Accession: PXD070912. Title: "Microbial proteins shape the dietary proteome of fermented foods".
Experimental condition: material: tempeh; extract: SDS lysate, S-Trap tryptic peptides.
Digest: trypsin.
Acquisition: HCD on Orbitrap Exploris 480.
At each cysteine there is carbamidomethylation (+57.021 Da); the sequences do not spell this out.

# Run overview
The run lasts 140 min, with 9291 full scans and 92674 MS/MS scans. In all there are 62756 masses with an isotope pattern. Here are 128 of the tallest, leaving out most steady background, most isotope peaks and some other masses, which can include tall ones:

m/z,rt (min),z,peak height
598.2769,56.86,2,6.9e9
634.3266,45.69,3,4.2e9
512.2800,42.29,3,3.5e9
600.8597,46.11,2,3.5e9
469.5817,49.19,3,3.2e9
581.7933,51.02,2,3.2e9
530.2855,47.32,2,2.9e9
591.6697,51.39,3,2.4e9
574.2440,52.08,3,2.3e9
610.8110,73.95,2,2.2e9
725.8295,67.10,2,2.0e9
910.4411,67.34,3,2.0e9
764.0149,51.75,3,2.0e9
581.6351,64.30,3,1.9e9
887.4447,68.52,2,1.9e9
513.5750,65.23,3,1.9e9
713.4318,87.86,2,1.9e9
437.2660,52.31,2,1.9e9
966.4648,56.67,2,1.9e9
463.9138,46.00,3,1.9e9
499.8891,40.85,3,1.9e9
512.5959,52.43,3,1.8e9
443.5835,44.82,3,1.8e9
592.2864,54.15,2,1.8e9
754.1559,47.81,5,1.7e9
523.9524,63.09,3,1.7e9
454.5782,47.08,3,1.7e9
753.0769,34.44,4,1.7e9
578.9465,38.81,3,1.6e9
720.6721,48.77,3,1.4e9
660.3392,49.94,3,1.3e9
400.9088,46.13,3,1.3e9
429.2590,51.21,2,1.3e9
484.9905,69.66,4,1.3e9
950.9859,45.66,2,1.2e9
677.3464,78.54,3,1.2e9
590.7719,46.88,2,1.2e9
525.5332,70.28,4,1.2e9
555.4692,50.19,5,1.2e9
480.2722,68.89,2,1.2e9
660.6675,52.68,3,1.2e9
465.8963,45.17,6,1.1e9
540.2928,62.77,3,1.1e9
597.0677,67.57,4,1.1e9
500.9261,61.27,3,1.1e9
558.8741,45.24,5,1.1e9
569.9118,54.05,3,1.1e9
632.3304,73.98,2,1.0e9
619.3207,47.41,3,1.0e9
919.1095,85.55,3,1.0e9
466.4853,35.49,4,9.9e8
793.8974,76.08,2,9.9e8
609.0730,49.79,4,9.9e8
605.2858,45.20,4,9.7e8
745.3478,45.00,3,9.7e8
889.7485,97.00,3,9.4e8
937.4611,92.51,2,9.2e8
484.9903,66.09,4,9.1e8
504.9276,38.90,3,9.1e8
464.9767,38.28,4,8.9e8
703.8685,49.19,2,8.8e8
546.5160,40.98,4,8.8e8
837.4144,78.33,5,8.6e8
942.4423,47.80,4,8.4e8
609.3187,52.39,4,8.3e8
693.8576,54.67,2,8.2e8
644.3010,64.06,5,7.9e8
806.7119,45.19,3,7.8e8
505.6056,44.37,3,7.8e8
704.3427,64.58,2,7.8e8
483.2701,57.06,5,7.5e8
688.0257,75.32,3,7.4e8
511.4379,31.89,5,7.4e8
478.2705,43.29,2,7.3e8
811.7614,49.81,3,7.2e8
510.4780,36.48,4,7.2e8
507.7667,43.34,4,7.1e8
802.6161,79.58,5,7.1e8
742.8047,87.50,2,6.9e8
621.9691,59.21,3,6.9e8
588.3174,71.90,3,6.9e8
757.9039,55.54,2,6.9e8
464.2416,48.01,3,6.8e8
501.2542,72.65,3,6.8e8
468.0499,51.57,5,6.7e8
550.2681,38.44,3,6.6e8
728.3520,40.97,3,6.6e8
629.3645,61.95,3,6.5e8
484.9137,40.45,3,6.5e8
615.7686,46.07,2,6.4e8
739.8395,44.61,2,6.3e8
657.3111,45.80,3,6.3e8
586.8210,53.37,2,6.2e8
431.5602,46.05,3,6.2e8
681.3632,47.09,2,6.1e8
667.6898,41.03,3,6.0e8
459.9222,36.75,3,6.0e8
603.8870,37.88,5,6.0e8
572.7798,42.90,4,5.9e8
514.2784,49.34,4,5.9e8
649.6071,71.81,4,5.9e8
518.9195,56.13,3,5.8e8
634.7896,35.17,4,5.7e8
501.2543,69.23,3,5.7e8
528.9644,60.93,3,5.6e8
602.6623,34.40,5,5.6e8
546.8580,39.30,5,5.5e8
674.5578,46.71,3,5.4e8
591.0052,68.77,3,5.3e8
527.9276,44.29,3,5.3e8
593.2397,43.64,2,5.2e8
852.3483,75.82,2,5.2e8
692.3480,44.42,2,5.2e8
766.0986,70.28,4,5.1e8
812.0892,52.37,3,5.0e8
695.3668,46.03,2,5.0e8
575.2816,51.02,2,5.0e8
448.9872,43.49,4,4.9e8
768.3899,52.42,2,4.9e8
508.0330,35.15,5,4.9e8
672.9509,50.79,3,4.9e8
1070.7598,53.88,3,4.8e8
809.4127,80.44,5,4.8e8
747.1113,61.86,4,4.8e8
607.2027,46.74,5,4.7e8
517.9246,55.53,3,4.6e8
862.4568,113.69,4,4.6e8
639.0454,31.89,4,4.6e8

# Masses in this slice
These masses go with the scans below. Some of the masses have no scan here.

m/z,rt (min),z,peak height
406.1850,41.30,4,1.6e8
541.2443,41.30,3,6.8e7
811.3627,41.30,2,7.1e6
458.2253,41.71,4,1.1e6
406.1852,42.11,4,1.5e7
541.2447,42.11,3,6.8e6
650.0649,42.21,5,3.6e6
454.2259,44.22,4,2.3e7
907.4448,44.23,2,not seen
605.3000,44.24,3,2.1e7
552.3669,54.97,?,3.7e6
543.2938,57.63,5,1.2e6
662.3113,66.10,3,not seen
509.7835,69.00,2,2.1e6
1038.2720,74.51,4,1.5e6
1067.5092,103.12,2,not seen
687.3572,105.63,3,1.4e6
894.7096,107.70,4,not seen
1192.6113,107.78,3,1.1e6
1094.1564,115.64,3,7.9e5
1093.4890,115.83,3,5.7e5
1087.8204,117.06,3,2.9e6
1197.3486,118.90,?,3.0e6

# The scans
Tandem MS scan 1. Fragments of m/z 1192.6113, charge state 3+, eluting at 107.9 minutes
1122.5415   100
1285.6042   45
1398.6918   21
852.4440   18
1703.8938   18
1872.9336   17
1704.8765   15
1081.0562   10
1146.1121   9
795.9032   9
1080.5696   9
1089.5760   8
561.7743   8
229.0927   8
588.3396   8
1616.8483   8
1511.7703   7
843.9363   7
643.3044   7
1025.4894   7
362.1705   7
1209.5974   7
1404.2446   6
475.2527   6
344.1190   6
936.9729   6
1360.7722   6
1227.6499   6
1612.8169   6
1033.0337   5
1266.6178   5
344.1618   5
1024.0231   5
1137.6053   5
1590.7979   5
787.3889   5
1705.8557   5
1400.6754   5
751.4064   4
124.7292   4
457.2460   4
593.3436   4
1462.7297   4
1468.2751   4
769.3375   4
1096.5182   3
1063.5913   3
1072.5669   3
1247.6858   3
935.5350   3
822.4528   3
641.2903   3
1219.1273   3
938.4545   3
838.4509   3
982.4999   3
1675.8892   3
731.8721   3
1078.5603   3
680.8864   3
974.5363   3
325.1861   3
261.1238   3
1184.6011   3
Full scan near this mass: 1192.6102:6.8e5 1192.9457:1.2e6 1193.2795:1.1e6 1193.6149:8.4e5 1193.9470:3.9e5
Proposed sequence: NNDPSLQGNRLGPVQLPYTLLYPSSEEGLTFR
Chance of being right: 0.99
Peak labels:
* 593.3436 = y5
* 938.4545 = y8
* 1025.4894 = y9
* 1122.5415 = y10
* 561.7743 = y10++
* 1285.6042 = y11
* 643.3044 = y11++
* 1398.6918 = y12
* 1511.7703 = y13
* 1612.8169 = y14
* 1872.9336 = y16
* 936.9729 = y16++
* 1404.2446 = y25++
* 1468.2751 = y26++
* 1616.8483 = y29++
* 229.0927 = b2
* 344.1190 = b3
* 641.2903 = b6
* 769.3375 = b7
* 1096.5182 = b10
* 1209.5974 = b11
* 1266.6178 = b12
* 1462.7297 = b14
* 731.8721 = b14++
* 1590.7979 = b15
* 795.9032 = b15++
* 1703.8938 = b16
* 852.4440 = b16++
* 982.4999 = b18++
* 1033.0337 = b19++
* 1089.5760 = b20++
* 1146.1121 = b21++
* 1227.6499 = b22++
* 787.3889 = b15-NH3++
* 843.9363 = b16-NH3++
* 1024.0231 = b19-H2O++
* 1080.5696 = b20-H2O++
* 1081.0562 = b20-NH3++
* 1137.6053 = b21-NH3++
* 1219.1273 = b22-NH3++
* 1675.8892 = a16
* 261.1238 = int. PY
* 325.1861 = int. PVQ
* 344.1618 = int. PYT-H2O
* 362.1705 = int. PYT
* 475.2527 = int. LPYT
* 588.3396 = int. PYTLL
* 751.4064 = int. PYTLLY

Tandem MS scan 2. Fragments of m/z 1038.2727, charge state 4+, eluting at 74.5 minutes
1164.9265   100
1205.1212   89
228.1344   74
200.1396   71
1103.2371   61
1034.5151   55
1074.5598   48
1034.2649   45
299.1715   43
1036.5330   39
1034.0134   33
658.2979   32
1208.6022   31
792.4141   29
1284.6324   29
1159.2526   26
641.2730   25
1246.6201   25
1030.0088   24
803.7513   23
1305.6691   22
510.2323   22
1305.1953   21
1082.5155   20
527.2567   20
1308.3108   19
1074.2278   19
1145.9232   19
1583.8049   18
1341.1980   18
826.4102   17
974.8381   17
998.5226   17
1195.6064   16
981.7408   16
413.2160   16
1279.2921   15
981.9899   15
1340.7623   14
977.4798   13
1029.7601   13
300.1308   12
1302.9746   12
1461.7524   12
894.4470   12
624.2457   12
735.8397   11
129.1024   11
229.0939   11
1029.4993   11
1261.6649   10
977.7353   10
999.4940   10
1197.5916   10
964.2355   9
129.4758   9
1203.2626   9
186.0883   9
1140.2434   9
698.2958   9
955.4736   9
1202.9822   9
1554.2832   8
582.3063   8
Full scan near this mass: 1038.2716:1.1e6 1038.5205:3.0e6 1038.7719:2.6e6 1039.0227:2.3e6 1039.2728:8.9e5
Proposed sequence: NLANNMGQSLNAGNAASLPGKCGVNIPYKISTSTNCATIK
Chance of being right: 0.90
Peak labels:
* 894.4470 = y8
* 1082.5155 = y10
* 1195.6064 = y11
* 1583.8049 = y14
* 792.4141 = y14++
* 1205.1212 = y22++
* 803.7513 = y22+++
* 1261.6649 = y23++
* 1305.1953 = y24++
* 1461.7524 = y28++
* 974.8381 = y28+++
* 998.5226 = y29+++
* 1554.2832 = y30++
* 1036.5330 = y30+++
* 1074.2278 = y31+++
* 1103.2371 = y32+++
* 1145.9232 = y33+++
* 1164.9265 = y34+++
* 1208.6022 = y35+++
* 1246.6201 = y36+++
* 1284.6324 = y37+++
* 1308.3108 = y38+++
* 228.1344 = b2
* 299.1715 = b3
* 413.2160 = b4
* 527.2567 = b5
* 658.2979 = b6
* 129.1024 = y1-H2O
* 977.4798 = y9-H2O
* 1305.6691 = y12-H2O
* 510.2323 = b5-NH3
* 641.2730 = b6-NH3
* 698.2958 = b7-NH3
* 200.1396 = a2
* 1034.0134 = precursor-NH3++++
* 186.0883 = int. AN
* 229.0939 = int. NN
* 300.1308 = int. ANN
* 1034.2649 = precursor-NH3++++ isotope
* 1034.5151 = precursor-NH3++++ 2nd isotope
* 1074.5598 = y31+++ isotope

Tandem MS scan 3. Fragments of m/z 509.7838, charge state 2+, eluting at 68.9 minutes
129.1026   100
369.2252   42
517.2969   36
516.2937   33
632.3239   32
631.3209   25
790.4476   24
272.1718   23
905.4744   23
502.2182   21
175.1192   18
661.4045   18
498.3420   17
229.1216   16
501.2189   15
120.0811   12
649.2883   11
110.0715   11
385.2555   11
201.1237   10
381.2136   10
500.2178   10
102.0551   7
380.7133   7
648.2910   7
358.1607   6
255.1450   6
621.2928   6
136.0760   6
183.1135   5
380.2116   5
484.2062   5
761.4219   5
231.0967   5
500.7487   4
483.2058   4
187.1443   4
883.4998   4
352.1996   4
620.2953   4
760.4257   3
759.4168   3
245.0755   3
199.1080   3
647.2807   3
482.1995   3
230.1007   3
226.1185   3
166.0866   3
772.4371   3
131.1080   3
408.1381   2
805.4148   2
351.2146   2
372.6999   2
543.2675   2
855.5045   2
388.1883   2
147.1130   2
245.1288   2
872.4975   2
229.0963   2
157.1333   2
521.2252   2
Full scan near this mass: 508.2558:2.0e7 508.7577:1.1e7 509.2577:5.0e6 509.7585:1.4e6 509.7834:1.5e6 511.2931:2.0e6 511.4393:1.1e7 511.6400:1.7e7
Proposed sequence: LDEYLLPR
Chance of being right: 0.99
Peak labels:
* 175.1192 = y1
* 272.1718 = y2
* 385.2555 = y3
* 498.3420 = y4
* 661.4045 = y5
* 790.4476 = y6
* 905.4744 = y7
* 229.1216 = b2
* 358.1607 = b3
* 521.2252 = b4
* 255.1450 = y2-NH3
* 772.4371 = y6-H2O
* 201.1237 = a2
* 408.1381 = int. DEY
* 102.0551 = immonium E
* 136.0760 = immonium Y

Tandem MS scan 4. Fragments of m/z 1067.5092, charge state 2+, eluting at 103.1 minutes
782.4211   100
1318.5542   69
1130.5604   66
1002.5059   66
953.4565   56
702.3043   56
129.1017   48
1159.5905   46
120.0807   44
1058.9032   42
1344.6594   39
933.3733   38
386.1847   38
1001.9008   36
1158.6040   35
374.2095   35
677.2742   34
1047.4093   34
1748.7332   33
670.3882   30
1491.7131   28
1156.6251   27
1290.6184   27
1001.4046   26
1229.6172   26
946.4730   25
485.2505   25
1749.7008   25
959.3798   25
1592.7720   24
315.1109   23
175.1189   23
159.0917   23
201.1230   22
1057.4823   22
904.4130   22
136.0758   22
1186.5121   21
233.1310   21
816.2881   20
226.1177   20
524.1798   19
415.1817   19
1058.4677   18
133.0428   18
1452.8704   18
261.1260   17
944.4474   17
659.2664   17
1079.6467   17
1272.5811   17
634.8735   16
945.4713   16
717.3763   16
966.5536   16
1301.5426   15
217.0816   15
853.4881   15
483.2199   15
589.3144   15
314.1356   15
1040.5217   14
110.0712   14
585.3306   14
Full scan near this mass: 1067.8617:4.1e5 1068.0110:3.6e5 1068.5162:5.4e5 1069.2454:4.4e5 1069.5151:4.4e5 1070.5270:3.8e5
Proposed sequence: DIPSETFDVQGYPTVYFR
Chance of being right: 0.99
Peak labels:
* 175.1189 = y1
* 485.2505 = y3
* 782.4211 = y6
* 945.4713 = y7
* 1002.5059 = y8
* 1130.5604 = y9
* 1229.6172 = y10
* 1344.6594 = y11
* 1491.7131 = y12
* 1592.7720 = y13
* 953.4565 = y16++
* 944.4474 = y16-H2O++
* 201.1230 = a2
* 314.1356 = int. PSE
* 415.1817 = int. PSET
* 677.2742 = int. PSETFD
* 120.0807 = immonium F
* 136.0758 = immonium Y

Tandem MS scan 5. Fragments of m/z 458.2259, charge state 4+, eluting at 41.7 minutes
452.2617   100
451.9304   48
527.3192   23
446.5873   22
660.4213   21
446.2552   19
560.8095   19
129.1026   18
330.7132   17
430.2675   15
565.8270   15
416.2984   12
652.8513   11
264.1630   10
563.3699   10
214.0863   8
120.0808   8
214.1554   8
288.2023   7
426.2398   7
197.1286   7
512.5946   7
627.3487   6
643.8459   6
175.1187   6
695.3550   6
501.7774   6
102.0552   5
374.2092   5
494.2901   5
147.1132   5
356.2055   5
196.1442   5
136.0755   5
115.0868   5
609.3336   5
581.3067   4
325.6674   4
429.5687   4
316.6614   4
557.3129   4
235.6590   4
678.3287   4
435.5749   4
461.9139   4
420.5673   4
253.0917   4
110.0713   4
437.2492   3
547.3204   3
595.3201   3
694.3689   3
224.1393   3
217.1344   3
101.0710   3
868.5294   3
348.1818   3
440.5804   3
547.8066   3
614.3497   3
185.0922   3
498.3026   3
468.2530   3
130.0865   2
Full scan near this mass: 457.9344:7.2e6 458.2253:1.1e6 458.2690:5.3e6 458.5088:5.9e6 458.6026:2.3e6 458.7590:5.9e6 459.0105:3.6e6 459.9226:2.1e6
Proposed sequence: FM[Oxidation]PEKGSAEYEELRK
Chance of being right: 0.60
Peak labels:
* 147.1132 = y1
* 416.2984 = y3
* 512.5946 = y13+++
* 129.1026 = y1-H2O
* 130.0865 = y1-NH3
* 102.0552 = immonium E
* 120.0808 = immonium F
* 136.0755 = immonium Y

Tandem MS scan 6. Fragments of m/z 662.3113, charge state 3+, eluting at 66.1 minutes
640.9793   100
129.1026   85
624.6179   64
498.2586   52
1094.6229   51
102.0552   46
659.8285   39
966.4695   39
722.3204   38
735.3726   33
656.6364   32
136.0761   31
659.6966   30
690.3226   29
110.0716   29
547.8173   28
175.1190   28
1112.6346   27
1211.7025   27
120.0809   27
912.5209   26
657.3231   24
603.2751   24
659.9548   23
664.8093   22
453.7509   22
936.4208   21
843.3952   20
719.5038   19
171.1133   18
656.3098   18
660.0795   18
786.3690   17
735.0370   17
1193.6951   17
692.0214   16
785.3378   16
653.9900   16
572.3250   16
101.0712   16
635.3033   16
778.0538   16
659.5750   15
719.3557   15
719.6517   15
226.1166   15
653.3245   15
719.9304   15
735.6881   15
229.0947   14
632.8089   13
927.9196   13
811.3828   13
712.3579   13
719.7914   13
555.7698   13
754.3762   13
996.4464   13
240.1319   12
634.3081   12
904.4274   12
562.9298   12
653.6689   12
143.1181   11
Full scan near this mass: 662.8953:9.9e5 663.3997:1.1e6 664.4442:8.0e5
Proposed sequence: no peptide assigned

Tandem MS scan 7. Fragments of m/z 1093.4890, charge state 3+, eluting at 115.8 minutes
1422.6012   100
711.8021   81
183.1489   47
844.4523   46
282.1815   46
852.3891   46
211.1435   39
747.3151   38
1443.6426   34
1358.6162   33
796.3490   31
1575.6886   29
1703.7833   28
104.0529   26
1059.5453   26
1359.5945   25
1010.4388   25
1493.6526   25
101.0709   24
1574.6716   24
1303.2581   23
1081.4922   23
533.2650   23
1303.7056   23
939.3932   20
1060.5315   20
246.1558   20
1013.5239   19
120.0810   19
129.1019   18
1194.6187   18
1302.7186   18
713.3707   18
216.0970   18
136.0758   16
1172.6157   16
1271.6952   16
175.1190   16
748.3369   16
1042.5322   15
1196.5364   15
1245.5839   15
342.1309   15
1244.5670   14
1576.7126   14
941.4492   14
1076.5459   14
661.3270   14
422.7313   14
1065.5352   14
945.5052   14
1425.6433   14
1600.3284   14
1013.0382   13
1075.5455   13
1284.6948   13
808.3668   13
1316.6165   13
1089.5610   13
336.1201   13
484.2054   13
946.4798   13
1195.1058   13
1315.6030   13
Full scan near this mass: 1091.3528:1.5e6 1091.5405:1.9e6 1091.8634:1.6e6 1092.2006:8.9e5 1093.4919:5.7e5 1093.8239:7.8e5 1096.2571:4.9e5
Proposed sequence: YGDVFDVYGDLAQMPIAPEDAAMM[Oxidation]QSAEAR with an M+1 precursor
Chance of being right: 0.95
Peak labels:
* 175.1190 = y1
* 246.1558 = y2
* 533.2650 = y5
* 661.3270 = y6
* 808.3668 = y7
* 939.3932 = y8
* 1010.4388 = y9
* 1081.4922 = y10
* 1422.6012 = y13
* 711.8021 = y13++
* 1493.6526 = y14
* 747.3151 = y14++
* 1703.7833 = y16
* 852.3891 = y16++
* 336.1201 = b3
* 796.3490 = b7
* 1244.5670 = b11
* 1315.6030 = b12
* 1443.6426 = b13
* 1574.6716 = b14
* 1425.6433 = b13-H2O
* 183.1489 = int. PI-CO
* 211.1435 = int. PI
* 216.0970 = int. QS
* 282.1815 = int. PIA
* 342.1309 = int. PED
* 484.2054 = int. PEDAA
* 101.0709 = immonium Q
* 104.0529 = immonium M
* 120.0810 = immonium F
* 136.0758 = immonium Y
* 1316.6165 = b12 isotope

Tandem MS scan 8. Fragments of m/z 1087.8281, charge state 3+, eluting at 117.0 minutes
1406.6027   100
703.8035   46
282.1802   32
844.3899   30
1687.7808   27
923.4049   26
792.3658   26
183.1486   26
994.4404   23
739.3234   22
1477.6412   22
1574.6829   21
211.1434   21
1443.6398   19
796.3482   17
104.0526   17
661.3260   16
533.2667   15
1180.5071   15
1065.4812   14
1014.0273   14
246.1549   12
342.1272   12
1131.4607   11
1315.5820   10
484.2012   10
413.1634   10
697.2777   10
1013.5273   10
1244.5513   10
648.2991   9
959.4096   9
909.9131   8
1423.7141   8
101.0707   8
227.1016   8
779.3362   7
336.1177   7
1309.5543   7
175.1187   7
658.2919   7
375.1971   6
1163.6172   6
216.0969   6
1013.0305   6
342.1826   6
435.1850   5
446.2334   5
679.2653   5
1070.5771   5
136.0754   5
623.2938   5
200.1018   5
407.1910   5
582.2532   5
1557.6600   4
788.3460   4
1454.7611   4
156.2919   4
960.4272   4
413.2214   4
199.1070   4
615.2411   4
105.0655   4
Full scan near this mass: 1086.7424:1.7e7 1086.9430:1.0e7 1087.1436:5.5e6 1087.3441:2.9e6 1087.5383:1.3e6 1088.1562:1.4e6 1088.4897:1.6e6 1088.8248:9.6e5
Proposed sequence: YGDVFDVYGDLAQMPIAPEDAAMMQSAEAR
Chance of being right: 0.99
Peak labels:
* 175.1187 = y1
* 246.1549 = y2
* 375.1971 = y3
* 446.2334 = y4
* 533.2667 = y5
* 661.3260 = y6
* 792.3658 = y7
* 923.4049 = y8
* 994.4404 = y9
* 1065.4812 = y10
* 1180.5071 = y11
* 1309.5543 = y12
* 1406.6027 = y13
* 703.8035 = y13++
* 1477.6412 = y14
* 739.3234 = y14++
* 1687.7808 = y16
* 844.3899 = y16++
* 909.9131 = y17++
* 336.1177 = b3
* 435.1850 = b4
* 582.2532 = b5
* 697.2777 = b6
* 796.3482 = b7
* 959.4096 = b8
* 1131.4607 = b10
* 1244.5513 = b11
* 1315.5820 = b12
* 1443.6398 = b13
* 1574.6829 = b14
* 679.2653 = b6-H2O
* 1557.6600 = b14-NH3
* 407.1910 = a4
* 183.1486 = int. PI-CO
* 199.1070 = int. PE-CO
* 200.1018 = int. AQ
* 211.1434 = int. PI
* 216.0969 = int. QS
* 227.1016 = int. PE
* 282.1802 = int. PIA
* 342.1272 = int. PED
* 342.1826 = int. MPI
* 413.1634 = int. APED
* 413.2214 = int. MPIA
* 484.2012 = int. PEDAA
* 615.2411 = int. PEDAAM
* 101.0707 = immonium Q
* 104.0526 = immonium M
* 136.0754 = immonium Y

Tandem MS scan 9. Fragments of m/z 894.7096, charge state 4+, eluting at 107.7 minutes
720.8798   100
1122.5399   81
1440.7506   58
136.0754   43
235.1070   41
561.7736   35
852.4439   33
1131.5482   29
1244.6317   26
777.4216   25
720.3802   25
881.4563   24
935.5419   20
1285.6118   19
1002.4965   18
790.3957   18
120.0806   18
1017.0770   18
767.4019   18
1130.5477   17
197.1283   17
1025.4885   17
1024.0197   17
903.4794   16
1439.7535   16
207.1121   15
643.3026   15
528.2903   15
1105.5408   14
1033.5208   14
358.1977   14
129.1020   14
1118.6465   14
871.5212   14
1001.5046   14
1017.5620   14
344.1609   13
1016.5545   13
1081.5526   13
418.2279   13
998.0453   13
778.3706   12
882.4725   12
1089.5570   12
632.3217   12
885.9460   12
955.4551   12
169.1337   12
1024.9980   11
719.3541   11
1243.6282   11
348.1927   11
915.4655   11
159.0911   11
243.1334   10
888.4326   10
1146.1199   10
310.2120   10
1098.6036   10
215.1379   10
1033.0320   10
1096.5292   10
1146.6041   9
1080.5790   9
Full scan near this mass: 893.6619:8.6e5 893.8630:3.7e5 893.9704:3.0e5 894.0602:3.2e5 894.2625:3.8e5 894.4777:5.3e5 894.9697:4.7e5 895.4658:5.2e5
Same neutral mass as scan 1, at another charge and at about the same time. Shared peaks include scan 1's b19++, b20++, b21++, y9, y10, y10++, y11 and y11++.
Proposed sequence: NNDPSLQGNRLGPVQLPYTLLYPSSEEGLTFR
Chance of being right: 0.90
Peak labels:
* 1025.4885 = y9
* 1122.5399 = y10
* 561.7736 = y10++
* 1285.6118 = y11
* 643.3026 = y11++
* 888.4326 = y15++
* 1096.5292 = b10
* 852.4439 = b16++
* 1033.0320 = b19++
* 1089.5570 = b20++
* 1146.1199 = b21++
* 1146.6041 = y20-H2O++
* 1024.0197 = b19-H2O++
* 1080.5790 = b20-H2O++
* 120.0806 = immonium F
* 136.0754 = immonium Y
Likely interfering peptide: AYLPVIESFGFSSTLR (2+, m/z 893.97): b2 235.1070, b3 348.1927, y7 767.4019, y9 1001.5046, y10 1130.5477, y11 1243.6282, y13 1439.7535

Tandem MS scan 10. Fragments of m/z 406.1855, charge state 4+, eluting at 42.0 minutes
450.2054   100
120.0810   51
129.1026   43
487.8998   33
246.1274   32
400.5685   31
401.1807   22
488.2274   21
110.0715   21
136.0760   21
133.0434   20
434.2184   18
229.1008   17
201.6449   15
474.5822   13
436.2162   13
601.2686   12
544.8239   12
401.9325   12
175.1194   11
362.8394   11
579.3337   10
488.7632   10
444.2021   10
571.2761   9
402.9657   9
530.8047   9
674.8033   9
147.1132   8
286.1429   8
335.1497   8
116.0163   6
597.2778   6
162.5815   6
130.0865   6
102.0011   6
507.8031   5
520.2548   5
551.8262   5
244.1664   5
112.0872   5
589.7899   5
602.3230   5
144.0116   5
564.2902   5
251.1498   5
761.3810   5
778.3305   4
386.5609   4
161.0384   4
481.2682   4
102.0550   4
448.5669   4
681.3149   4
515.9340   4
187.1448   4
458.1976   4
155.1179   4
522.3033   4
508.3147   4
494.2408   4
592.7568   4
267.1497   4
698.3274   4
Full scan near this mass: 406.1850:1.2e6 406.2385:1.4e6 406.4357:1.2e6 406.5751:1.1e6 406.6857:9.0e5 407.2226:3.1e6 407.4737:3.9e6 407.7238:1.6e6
Proposed sequence: CLFDRQCAHVCR
Chance of being right: 0.99
Peak labels:
* 175.1194 = y1
* 335.1497 = y2
* 434.2184 = y3
* 571.2761 = y4
* 286.1429 = y4++
* 362.8394 = y8+++
* 601.2686 = y9++
* 401.1807 = y9+++
* 674.8033 = y10++
* 450.2054 = y10+++
* 487.8998 = y11+++
* 592.7568 = y9-NH3++
* 133.0434 = a1
* 246.1274 = a2
* 110.0715 = immonium H
* 112.0872 = immonium R-NH3
* 120.0810 = immonium F

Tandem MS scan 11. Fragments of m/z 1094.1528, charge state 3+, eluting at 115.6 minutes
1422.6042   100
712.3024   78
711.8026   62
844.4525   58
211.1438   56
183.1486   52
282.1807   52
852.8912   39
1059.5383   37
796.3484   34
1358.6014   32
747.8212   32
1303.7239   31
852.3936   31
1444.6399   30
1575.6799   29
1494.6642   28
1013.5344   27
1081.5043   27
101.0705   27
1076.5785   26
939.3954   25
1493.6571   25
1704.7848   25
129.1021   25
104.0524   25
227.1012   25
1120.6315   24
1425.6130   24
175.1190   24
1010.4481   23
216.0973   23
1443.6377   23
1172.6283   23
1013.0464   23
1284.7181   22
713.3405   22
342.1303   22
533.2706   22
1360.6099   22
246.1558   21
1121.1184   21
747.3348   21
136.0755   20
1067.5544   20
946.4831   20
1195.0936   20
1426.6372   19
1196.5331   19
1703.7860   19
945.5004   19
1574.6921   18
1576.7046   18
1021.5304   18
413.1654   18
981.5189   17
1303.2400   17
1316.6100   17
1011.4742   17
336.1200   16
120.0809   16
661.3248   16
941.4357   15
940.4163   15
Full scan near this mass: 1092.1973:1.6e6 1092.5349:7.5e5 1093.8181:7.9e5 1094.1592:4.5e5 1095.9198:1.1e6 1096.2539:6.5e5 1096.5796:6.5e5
Proposed sequence: YGDVFDVYGDLAQMPIAPEDAAMM[Oxidation]QSAEAR with an M+3 precursor
Chance of being right: 0.35
Alternative assignments: YGDVFDVYGDLAQMPIAPEDAAM[Oxidation]MQSAEAR with an M+3 precursor [0.30]; YGDVFDVYGDLAQ[Deamidated]MPIAPEDAAMM[Oxidation]QSAEAR with an M+2 precursor [0.25]
Peak labels (first sequence):
* 175.1190 = y1
* 246.1558 = y2
* 533.2706 = y5
* 661.3248 = y6
* 939.3954 = y8
* 1010.4481 = y9
* 1422.6042 = y13
* 711.8026 = y13++
* 1493.6571 = y14
* 747.3348 = y14++
* 1703.7860 = y16
* 852.3936 = y16++
* 336.1200 = b3
* 796.3484 = b7
* 1443.6377 = b13
* 1574.6921 = b14
* 1358.6014 = y13-CH4SO
* 1425.6130 = b13-H2O
* 1426.6372 = b13-NH3
* 282.1807 = int. PIA
* 342.1303 = int. PED
* 413.1654 = int. APED
* 101.0705 = immonium Q
* 104.0524 = immonium M
* 120.0809 = immonium F
* 136.0755 = immonium Y
* 712.3024 = y13++ isotope
* 852.8912 = y16++ isotope
* 1444.6399 = b13 isotope
* 1494.6642 = y14 isotope
* 1704.7848 = y16 isotope

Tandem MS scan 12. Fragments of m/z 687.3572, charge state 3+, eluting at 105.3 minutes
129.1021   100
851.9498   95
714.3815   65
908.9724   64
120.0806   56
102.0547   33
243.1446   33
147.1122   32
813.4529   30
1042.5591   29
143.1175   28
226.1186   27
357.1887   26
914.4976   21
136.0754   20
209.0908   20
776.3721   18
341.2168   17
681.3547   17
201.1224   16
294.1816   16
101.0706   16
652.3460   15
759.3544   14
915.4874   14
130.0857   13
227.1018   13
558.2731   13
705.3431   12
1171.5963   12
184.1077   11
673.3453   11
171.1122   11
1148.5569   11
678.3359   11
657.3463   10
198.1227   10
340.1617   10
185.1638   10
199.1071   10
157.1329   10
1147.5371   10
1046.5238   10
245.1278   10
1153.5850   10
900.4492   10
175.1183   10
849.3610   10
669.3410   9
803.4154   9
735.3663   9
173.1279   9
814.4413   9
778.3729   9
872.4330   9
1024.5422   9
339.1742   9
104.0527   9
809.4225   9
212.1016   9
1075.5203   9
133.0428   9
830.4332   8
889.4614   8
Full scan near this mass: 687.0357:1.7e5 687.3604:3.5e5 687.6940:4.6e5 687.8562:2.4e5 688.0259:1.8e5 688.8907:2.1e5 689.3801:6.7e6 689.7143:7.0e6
Proposed sequence: AVCNLFALEGATVGFTYVK
Chance of being right: 0.99
Peak labels:
* 147.1122 = y1
* 714.3815 = y6
* 813.4529 = y7
* 914.4976 = y8
* 1042.5591 = y10
* 1171.5963 = y11
* 171.1122 = b2
* 558.2731 = b5
* 705.3431 = b6
* 776.3721 = b7
* 889.4614 = b8
* 1075.5203 = b10
* 129.1021 = y1-H2O
* 130.0857 = y1-NH3
* 1024.5422 = y10-H2O
* 1153.5850 = y11-H2O
* 759.3544 = b7-NH3
* 872.4330 = b8-NH3
* 143.1175 = a2
* 681.3547 = precursor-H2O+++
* 102.0547 = immonium E
* 120.0806 = immonium F
* 133.0428 = immonium C(cam)
* 136.0754 = immonium Y

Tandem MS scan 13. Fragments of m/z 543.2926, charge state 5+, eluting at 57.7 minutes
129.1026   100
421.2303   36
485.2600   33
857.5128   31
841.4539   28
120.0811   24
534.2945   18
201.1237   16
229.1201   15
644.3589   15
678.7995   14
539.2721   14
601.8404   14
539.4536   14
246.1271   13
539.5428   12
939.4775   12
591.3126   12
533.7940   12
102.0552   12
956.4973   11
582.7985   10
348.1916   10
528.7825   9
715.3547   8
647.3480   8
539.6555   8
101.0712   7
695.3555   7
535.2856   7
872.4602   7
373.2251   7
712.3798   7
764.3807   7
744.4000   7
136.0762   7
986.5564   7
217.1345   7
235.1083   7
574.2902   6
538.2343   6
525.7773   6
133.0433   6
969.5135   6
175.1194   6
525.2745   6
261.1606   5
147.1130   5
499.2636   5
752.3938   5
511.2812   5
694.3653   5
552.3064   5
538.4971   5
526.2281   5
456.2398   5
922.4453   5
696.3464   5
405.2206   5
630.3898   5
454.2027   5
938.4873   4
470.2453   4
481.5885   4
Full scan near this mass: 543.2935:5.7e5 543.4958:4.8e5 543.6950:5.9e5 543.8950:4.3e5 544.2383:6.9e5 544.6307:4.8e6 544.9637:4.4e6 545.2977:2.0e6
Proposed sequence: QQARQVKNNNPFSFLVPPKESQR
Chance of being right: 0.90
Peak labels:
* 175.1194 = y1
* 647.3480 = y5
* 744.4000 = y6
* 841.4539 = y7
* 421.2303 = y7++
* 644.3589 = y11++
* 511.2812 = y13+++
* 534.2945 = b9++
* 591.3126 = b10++
* 694.3653 = b6-NH3
* 525.7773 = b9-NH3++
* 582.7985 = b10-NH3++
* 101.0712 = a1
* 348.1916 = int. SFL
* 102.0552 = immonium E
* 120.0811 = immonium F

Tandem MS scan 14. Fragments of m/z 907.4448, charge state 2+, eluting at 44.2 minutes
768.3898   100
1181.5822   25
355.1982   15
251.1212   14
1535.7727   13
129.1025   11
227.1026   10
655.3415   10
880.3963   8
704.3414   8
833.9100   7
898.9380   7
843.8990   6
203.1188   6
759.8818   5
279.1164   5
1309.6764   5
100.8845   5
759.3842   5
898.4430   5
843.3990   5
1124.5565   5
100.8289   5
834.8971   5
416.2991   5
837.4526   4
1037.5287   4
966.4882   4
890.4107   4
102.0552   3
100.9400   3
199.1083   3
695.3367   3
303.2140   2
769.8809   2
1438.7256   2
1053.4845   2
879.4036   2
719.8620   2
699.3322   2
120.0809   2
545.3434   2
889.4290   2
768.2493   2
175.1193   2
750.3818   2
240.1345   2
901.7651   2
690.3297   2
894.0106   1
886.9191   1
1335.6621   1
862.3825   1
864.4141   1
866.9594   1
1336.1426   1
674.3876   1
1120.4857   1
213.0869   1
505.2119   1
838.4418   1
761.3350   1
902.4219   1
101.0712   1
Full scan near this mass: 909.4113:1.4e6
Proposed sequence: FMPEKGSAEYEELRK
Chance of being right: 0.99
Peak labels:
* 303.2140 = y2
* 416.2991 = y3
* 545.3434 = y4
* 674.3876 = y5
* 837.4526 = y6
* 966.4882 = y7
* 1037.5287 = y8
* 1124.5565 = y9
* 1181.5822 = y10
* 1309.6764 = y11
* 655.3415 = y11++
* 1438.7256 = y12
* 719.8620 = y12++
* 1535.7727 = y13
* 768.3898 = y13++
* 833.9100 = y14++
* 279.1164 = b2
* 505.2119 = b4
* 690.3297 = b6
* 129.1025 = y1-H2O
* 759.3842 = y13-H2O++
* 759.8818 = y13-NH3++
* 251.1212 = a2
* 898.4430 = precursor-H2O++
* 898.9380 = precursor-NH3++
* 199.1083 = int. PE-CO
* 227.1026 = int. PE
* 355.1982 = int. PEK
* 102.0552 = immonium E
* 120.0809 = immonium F

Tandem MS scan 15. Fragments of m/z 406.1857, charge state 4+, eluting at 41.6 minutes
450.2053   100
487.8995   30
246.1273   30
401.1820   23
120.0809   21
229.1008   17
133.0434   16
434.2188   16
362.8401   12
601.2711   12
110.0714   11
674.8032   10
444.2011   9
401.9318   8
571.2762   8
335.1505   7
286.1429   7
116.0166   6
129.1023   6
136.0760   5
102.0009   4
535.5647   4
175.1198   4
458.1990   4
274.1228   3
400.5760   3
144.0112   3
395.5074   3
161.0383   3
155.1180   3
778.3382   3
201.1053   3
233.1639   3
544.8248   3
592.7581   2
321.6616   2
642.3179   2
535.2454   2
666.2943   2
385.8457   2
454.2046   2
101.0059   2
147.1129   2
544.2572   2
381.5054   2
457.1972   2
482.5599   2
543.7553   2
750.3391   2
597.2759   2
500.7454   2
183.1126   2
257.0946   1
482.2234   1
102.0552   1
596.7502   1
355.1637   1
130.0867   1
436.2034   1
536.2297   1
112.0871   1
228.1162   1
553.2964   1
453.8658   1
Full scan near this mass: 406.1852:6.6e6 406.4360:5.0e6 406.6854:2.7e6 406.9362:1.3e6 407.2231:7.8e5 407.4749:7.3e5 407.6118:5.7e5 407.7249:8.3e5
Same precursor as scan 10 and at about the same time. The peaks in common include scan 10's y4, y4++, y8+++, y9++, y9+++, y10++, y10+++ and y11+++.
Proposed sequence: CLFDRQCAHVCR
Chance of being right: 0.99
Peak labels:
* 175.1198 = y1
* 335.1505 = y2
* 434.2188 = y3
* 571.2762 = y4
* 286.1429 = y4++
* 642.3179 = y5
* 321.6616 = y5++
* 543.7553 = y8++
* 362.8401 = y8+++
* 601.2711 = y9++
* 401.1820 = y9+++
* 674.8032 = y10++
* 450.2053 = y10+++
* 487.8995 = y11+++
* 274.1228 = b2
* 457.1972 = y7-NH3++
* 535.2454 = y8-NH3++
* 592.7581 = y9-NH3++
* 666.2943 = y10-NH3++
* 133.0434 = a1
* 246.1273 = a2
* 401.9318 = precursor-NH3++++
* 110.0714 = immonium H
* 112.0871 = immonium R-NH3
* 120.0809 = immonium F
* 544.2572 = y8++ isotope

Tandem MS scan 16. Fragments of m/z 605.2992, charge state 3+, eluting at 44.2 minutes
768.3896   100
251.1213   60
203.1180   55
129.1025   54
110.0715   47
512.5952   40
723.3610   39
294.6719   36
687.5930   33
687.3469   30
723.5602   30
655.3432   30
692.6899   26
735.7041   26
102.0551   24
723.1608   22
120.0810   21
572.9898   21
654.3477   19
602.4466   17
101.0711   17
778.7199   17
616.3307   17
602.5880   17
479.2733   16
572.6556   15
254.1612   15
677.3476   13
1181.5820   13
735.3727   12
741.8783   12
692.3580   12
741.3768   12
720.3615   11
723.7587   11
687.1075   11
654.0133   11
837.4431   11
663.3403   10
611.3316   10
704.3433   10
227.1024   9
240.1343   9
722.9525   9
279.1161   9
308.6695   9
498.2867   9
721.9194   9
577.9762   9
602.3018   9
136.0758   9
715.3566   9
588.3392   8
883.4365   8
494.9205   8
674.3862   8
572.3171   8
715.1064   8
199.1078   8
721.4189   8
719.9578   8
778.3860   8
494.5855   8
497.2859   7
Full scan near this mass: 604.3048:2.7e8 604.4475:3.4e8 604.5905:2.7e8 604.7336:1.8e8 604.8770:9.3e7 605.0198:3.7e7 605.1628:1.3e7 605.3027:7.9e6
The same neutral mass as scan 14, in a different charge state and at about the same time. Shared peaks include that scan's b2, y5, y6, y10, y11++ and y13++.
Proposed sequence: FMPEKGSAEYEELRK
Chance of being right: 0.90
Peak labels:
* 674.3862 = y5
* 837.4431 = y6
* 1181.5820 = y10
* 655.3432 = y11++
* 768.3896 = y13++
* 512.5952 = y13+++
* 279.1161 = b2
* 129.1025 = y1-H2O
* 251.1213 = a2
* 102.0551 = immonium E
* 120.0810 = immonium F
* 136.0758 = immonium Y

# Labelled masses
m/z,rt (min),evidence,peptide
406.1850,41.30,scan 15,CLFDRQCAHVCR
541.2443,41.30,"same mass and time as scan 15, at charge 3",CLFDRQCAHVCR
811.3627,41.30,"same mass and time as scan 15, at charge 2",CLFDRQCAHVCR
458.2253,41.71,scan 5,FM[Oxidation]PEKGSAEYEELRK (uncertain)
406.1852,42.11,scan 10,CLFDRQCAHVCR
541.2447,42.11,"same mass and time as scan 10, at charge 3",CLFDRQCAHVCR
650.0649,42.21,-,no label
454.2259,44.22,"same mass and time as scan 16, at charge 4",FMPEKGSAEYEELRK
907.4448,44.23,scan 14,FMPEKGSAEYEELRK
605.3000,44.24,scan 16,FMPEKGSAEYEELRK
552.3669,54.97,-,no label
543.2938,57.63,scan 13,QQARQVKNNNPFSFLVPPKESQR
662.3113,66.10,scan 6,no label
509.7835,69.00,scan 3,LDEYLLPR
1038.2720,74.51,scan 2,NLANNMGQSLNAGNAASLPGKCGVNIPYKISTSTNCATIK
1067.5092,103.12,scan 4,DIPSETFDVQGYPTVYFR
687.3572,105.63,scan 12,AVCNLFALEGATVGFTYVK
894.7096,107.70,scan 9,NNDPSLQGNRLGPVQLPYTLLYPSSEEGLTFR
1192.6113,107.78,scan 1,NNDPSLQGNRLGPVQLPYTLLYPSSEEGLTFR
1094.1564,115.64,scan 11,YGDVFDVYGDLAQMPIAPEDAAMM[Oxidation]QSAEAR with an M+3 precursor (modification uncertain)
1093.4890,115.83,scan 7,YGDVFDVYGDLAQMPIAPEDAAMM[Oxidation]QSAEAR with an M+1 precursor
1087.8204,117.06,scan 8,YGDVFDVYGDLAQMPIAPEDAAMMQSAEAR
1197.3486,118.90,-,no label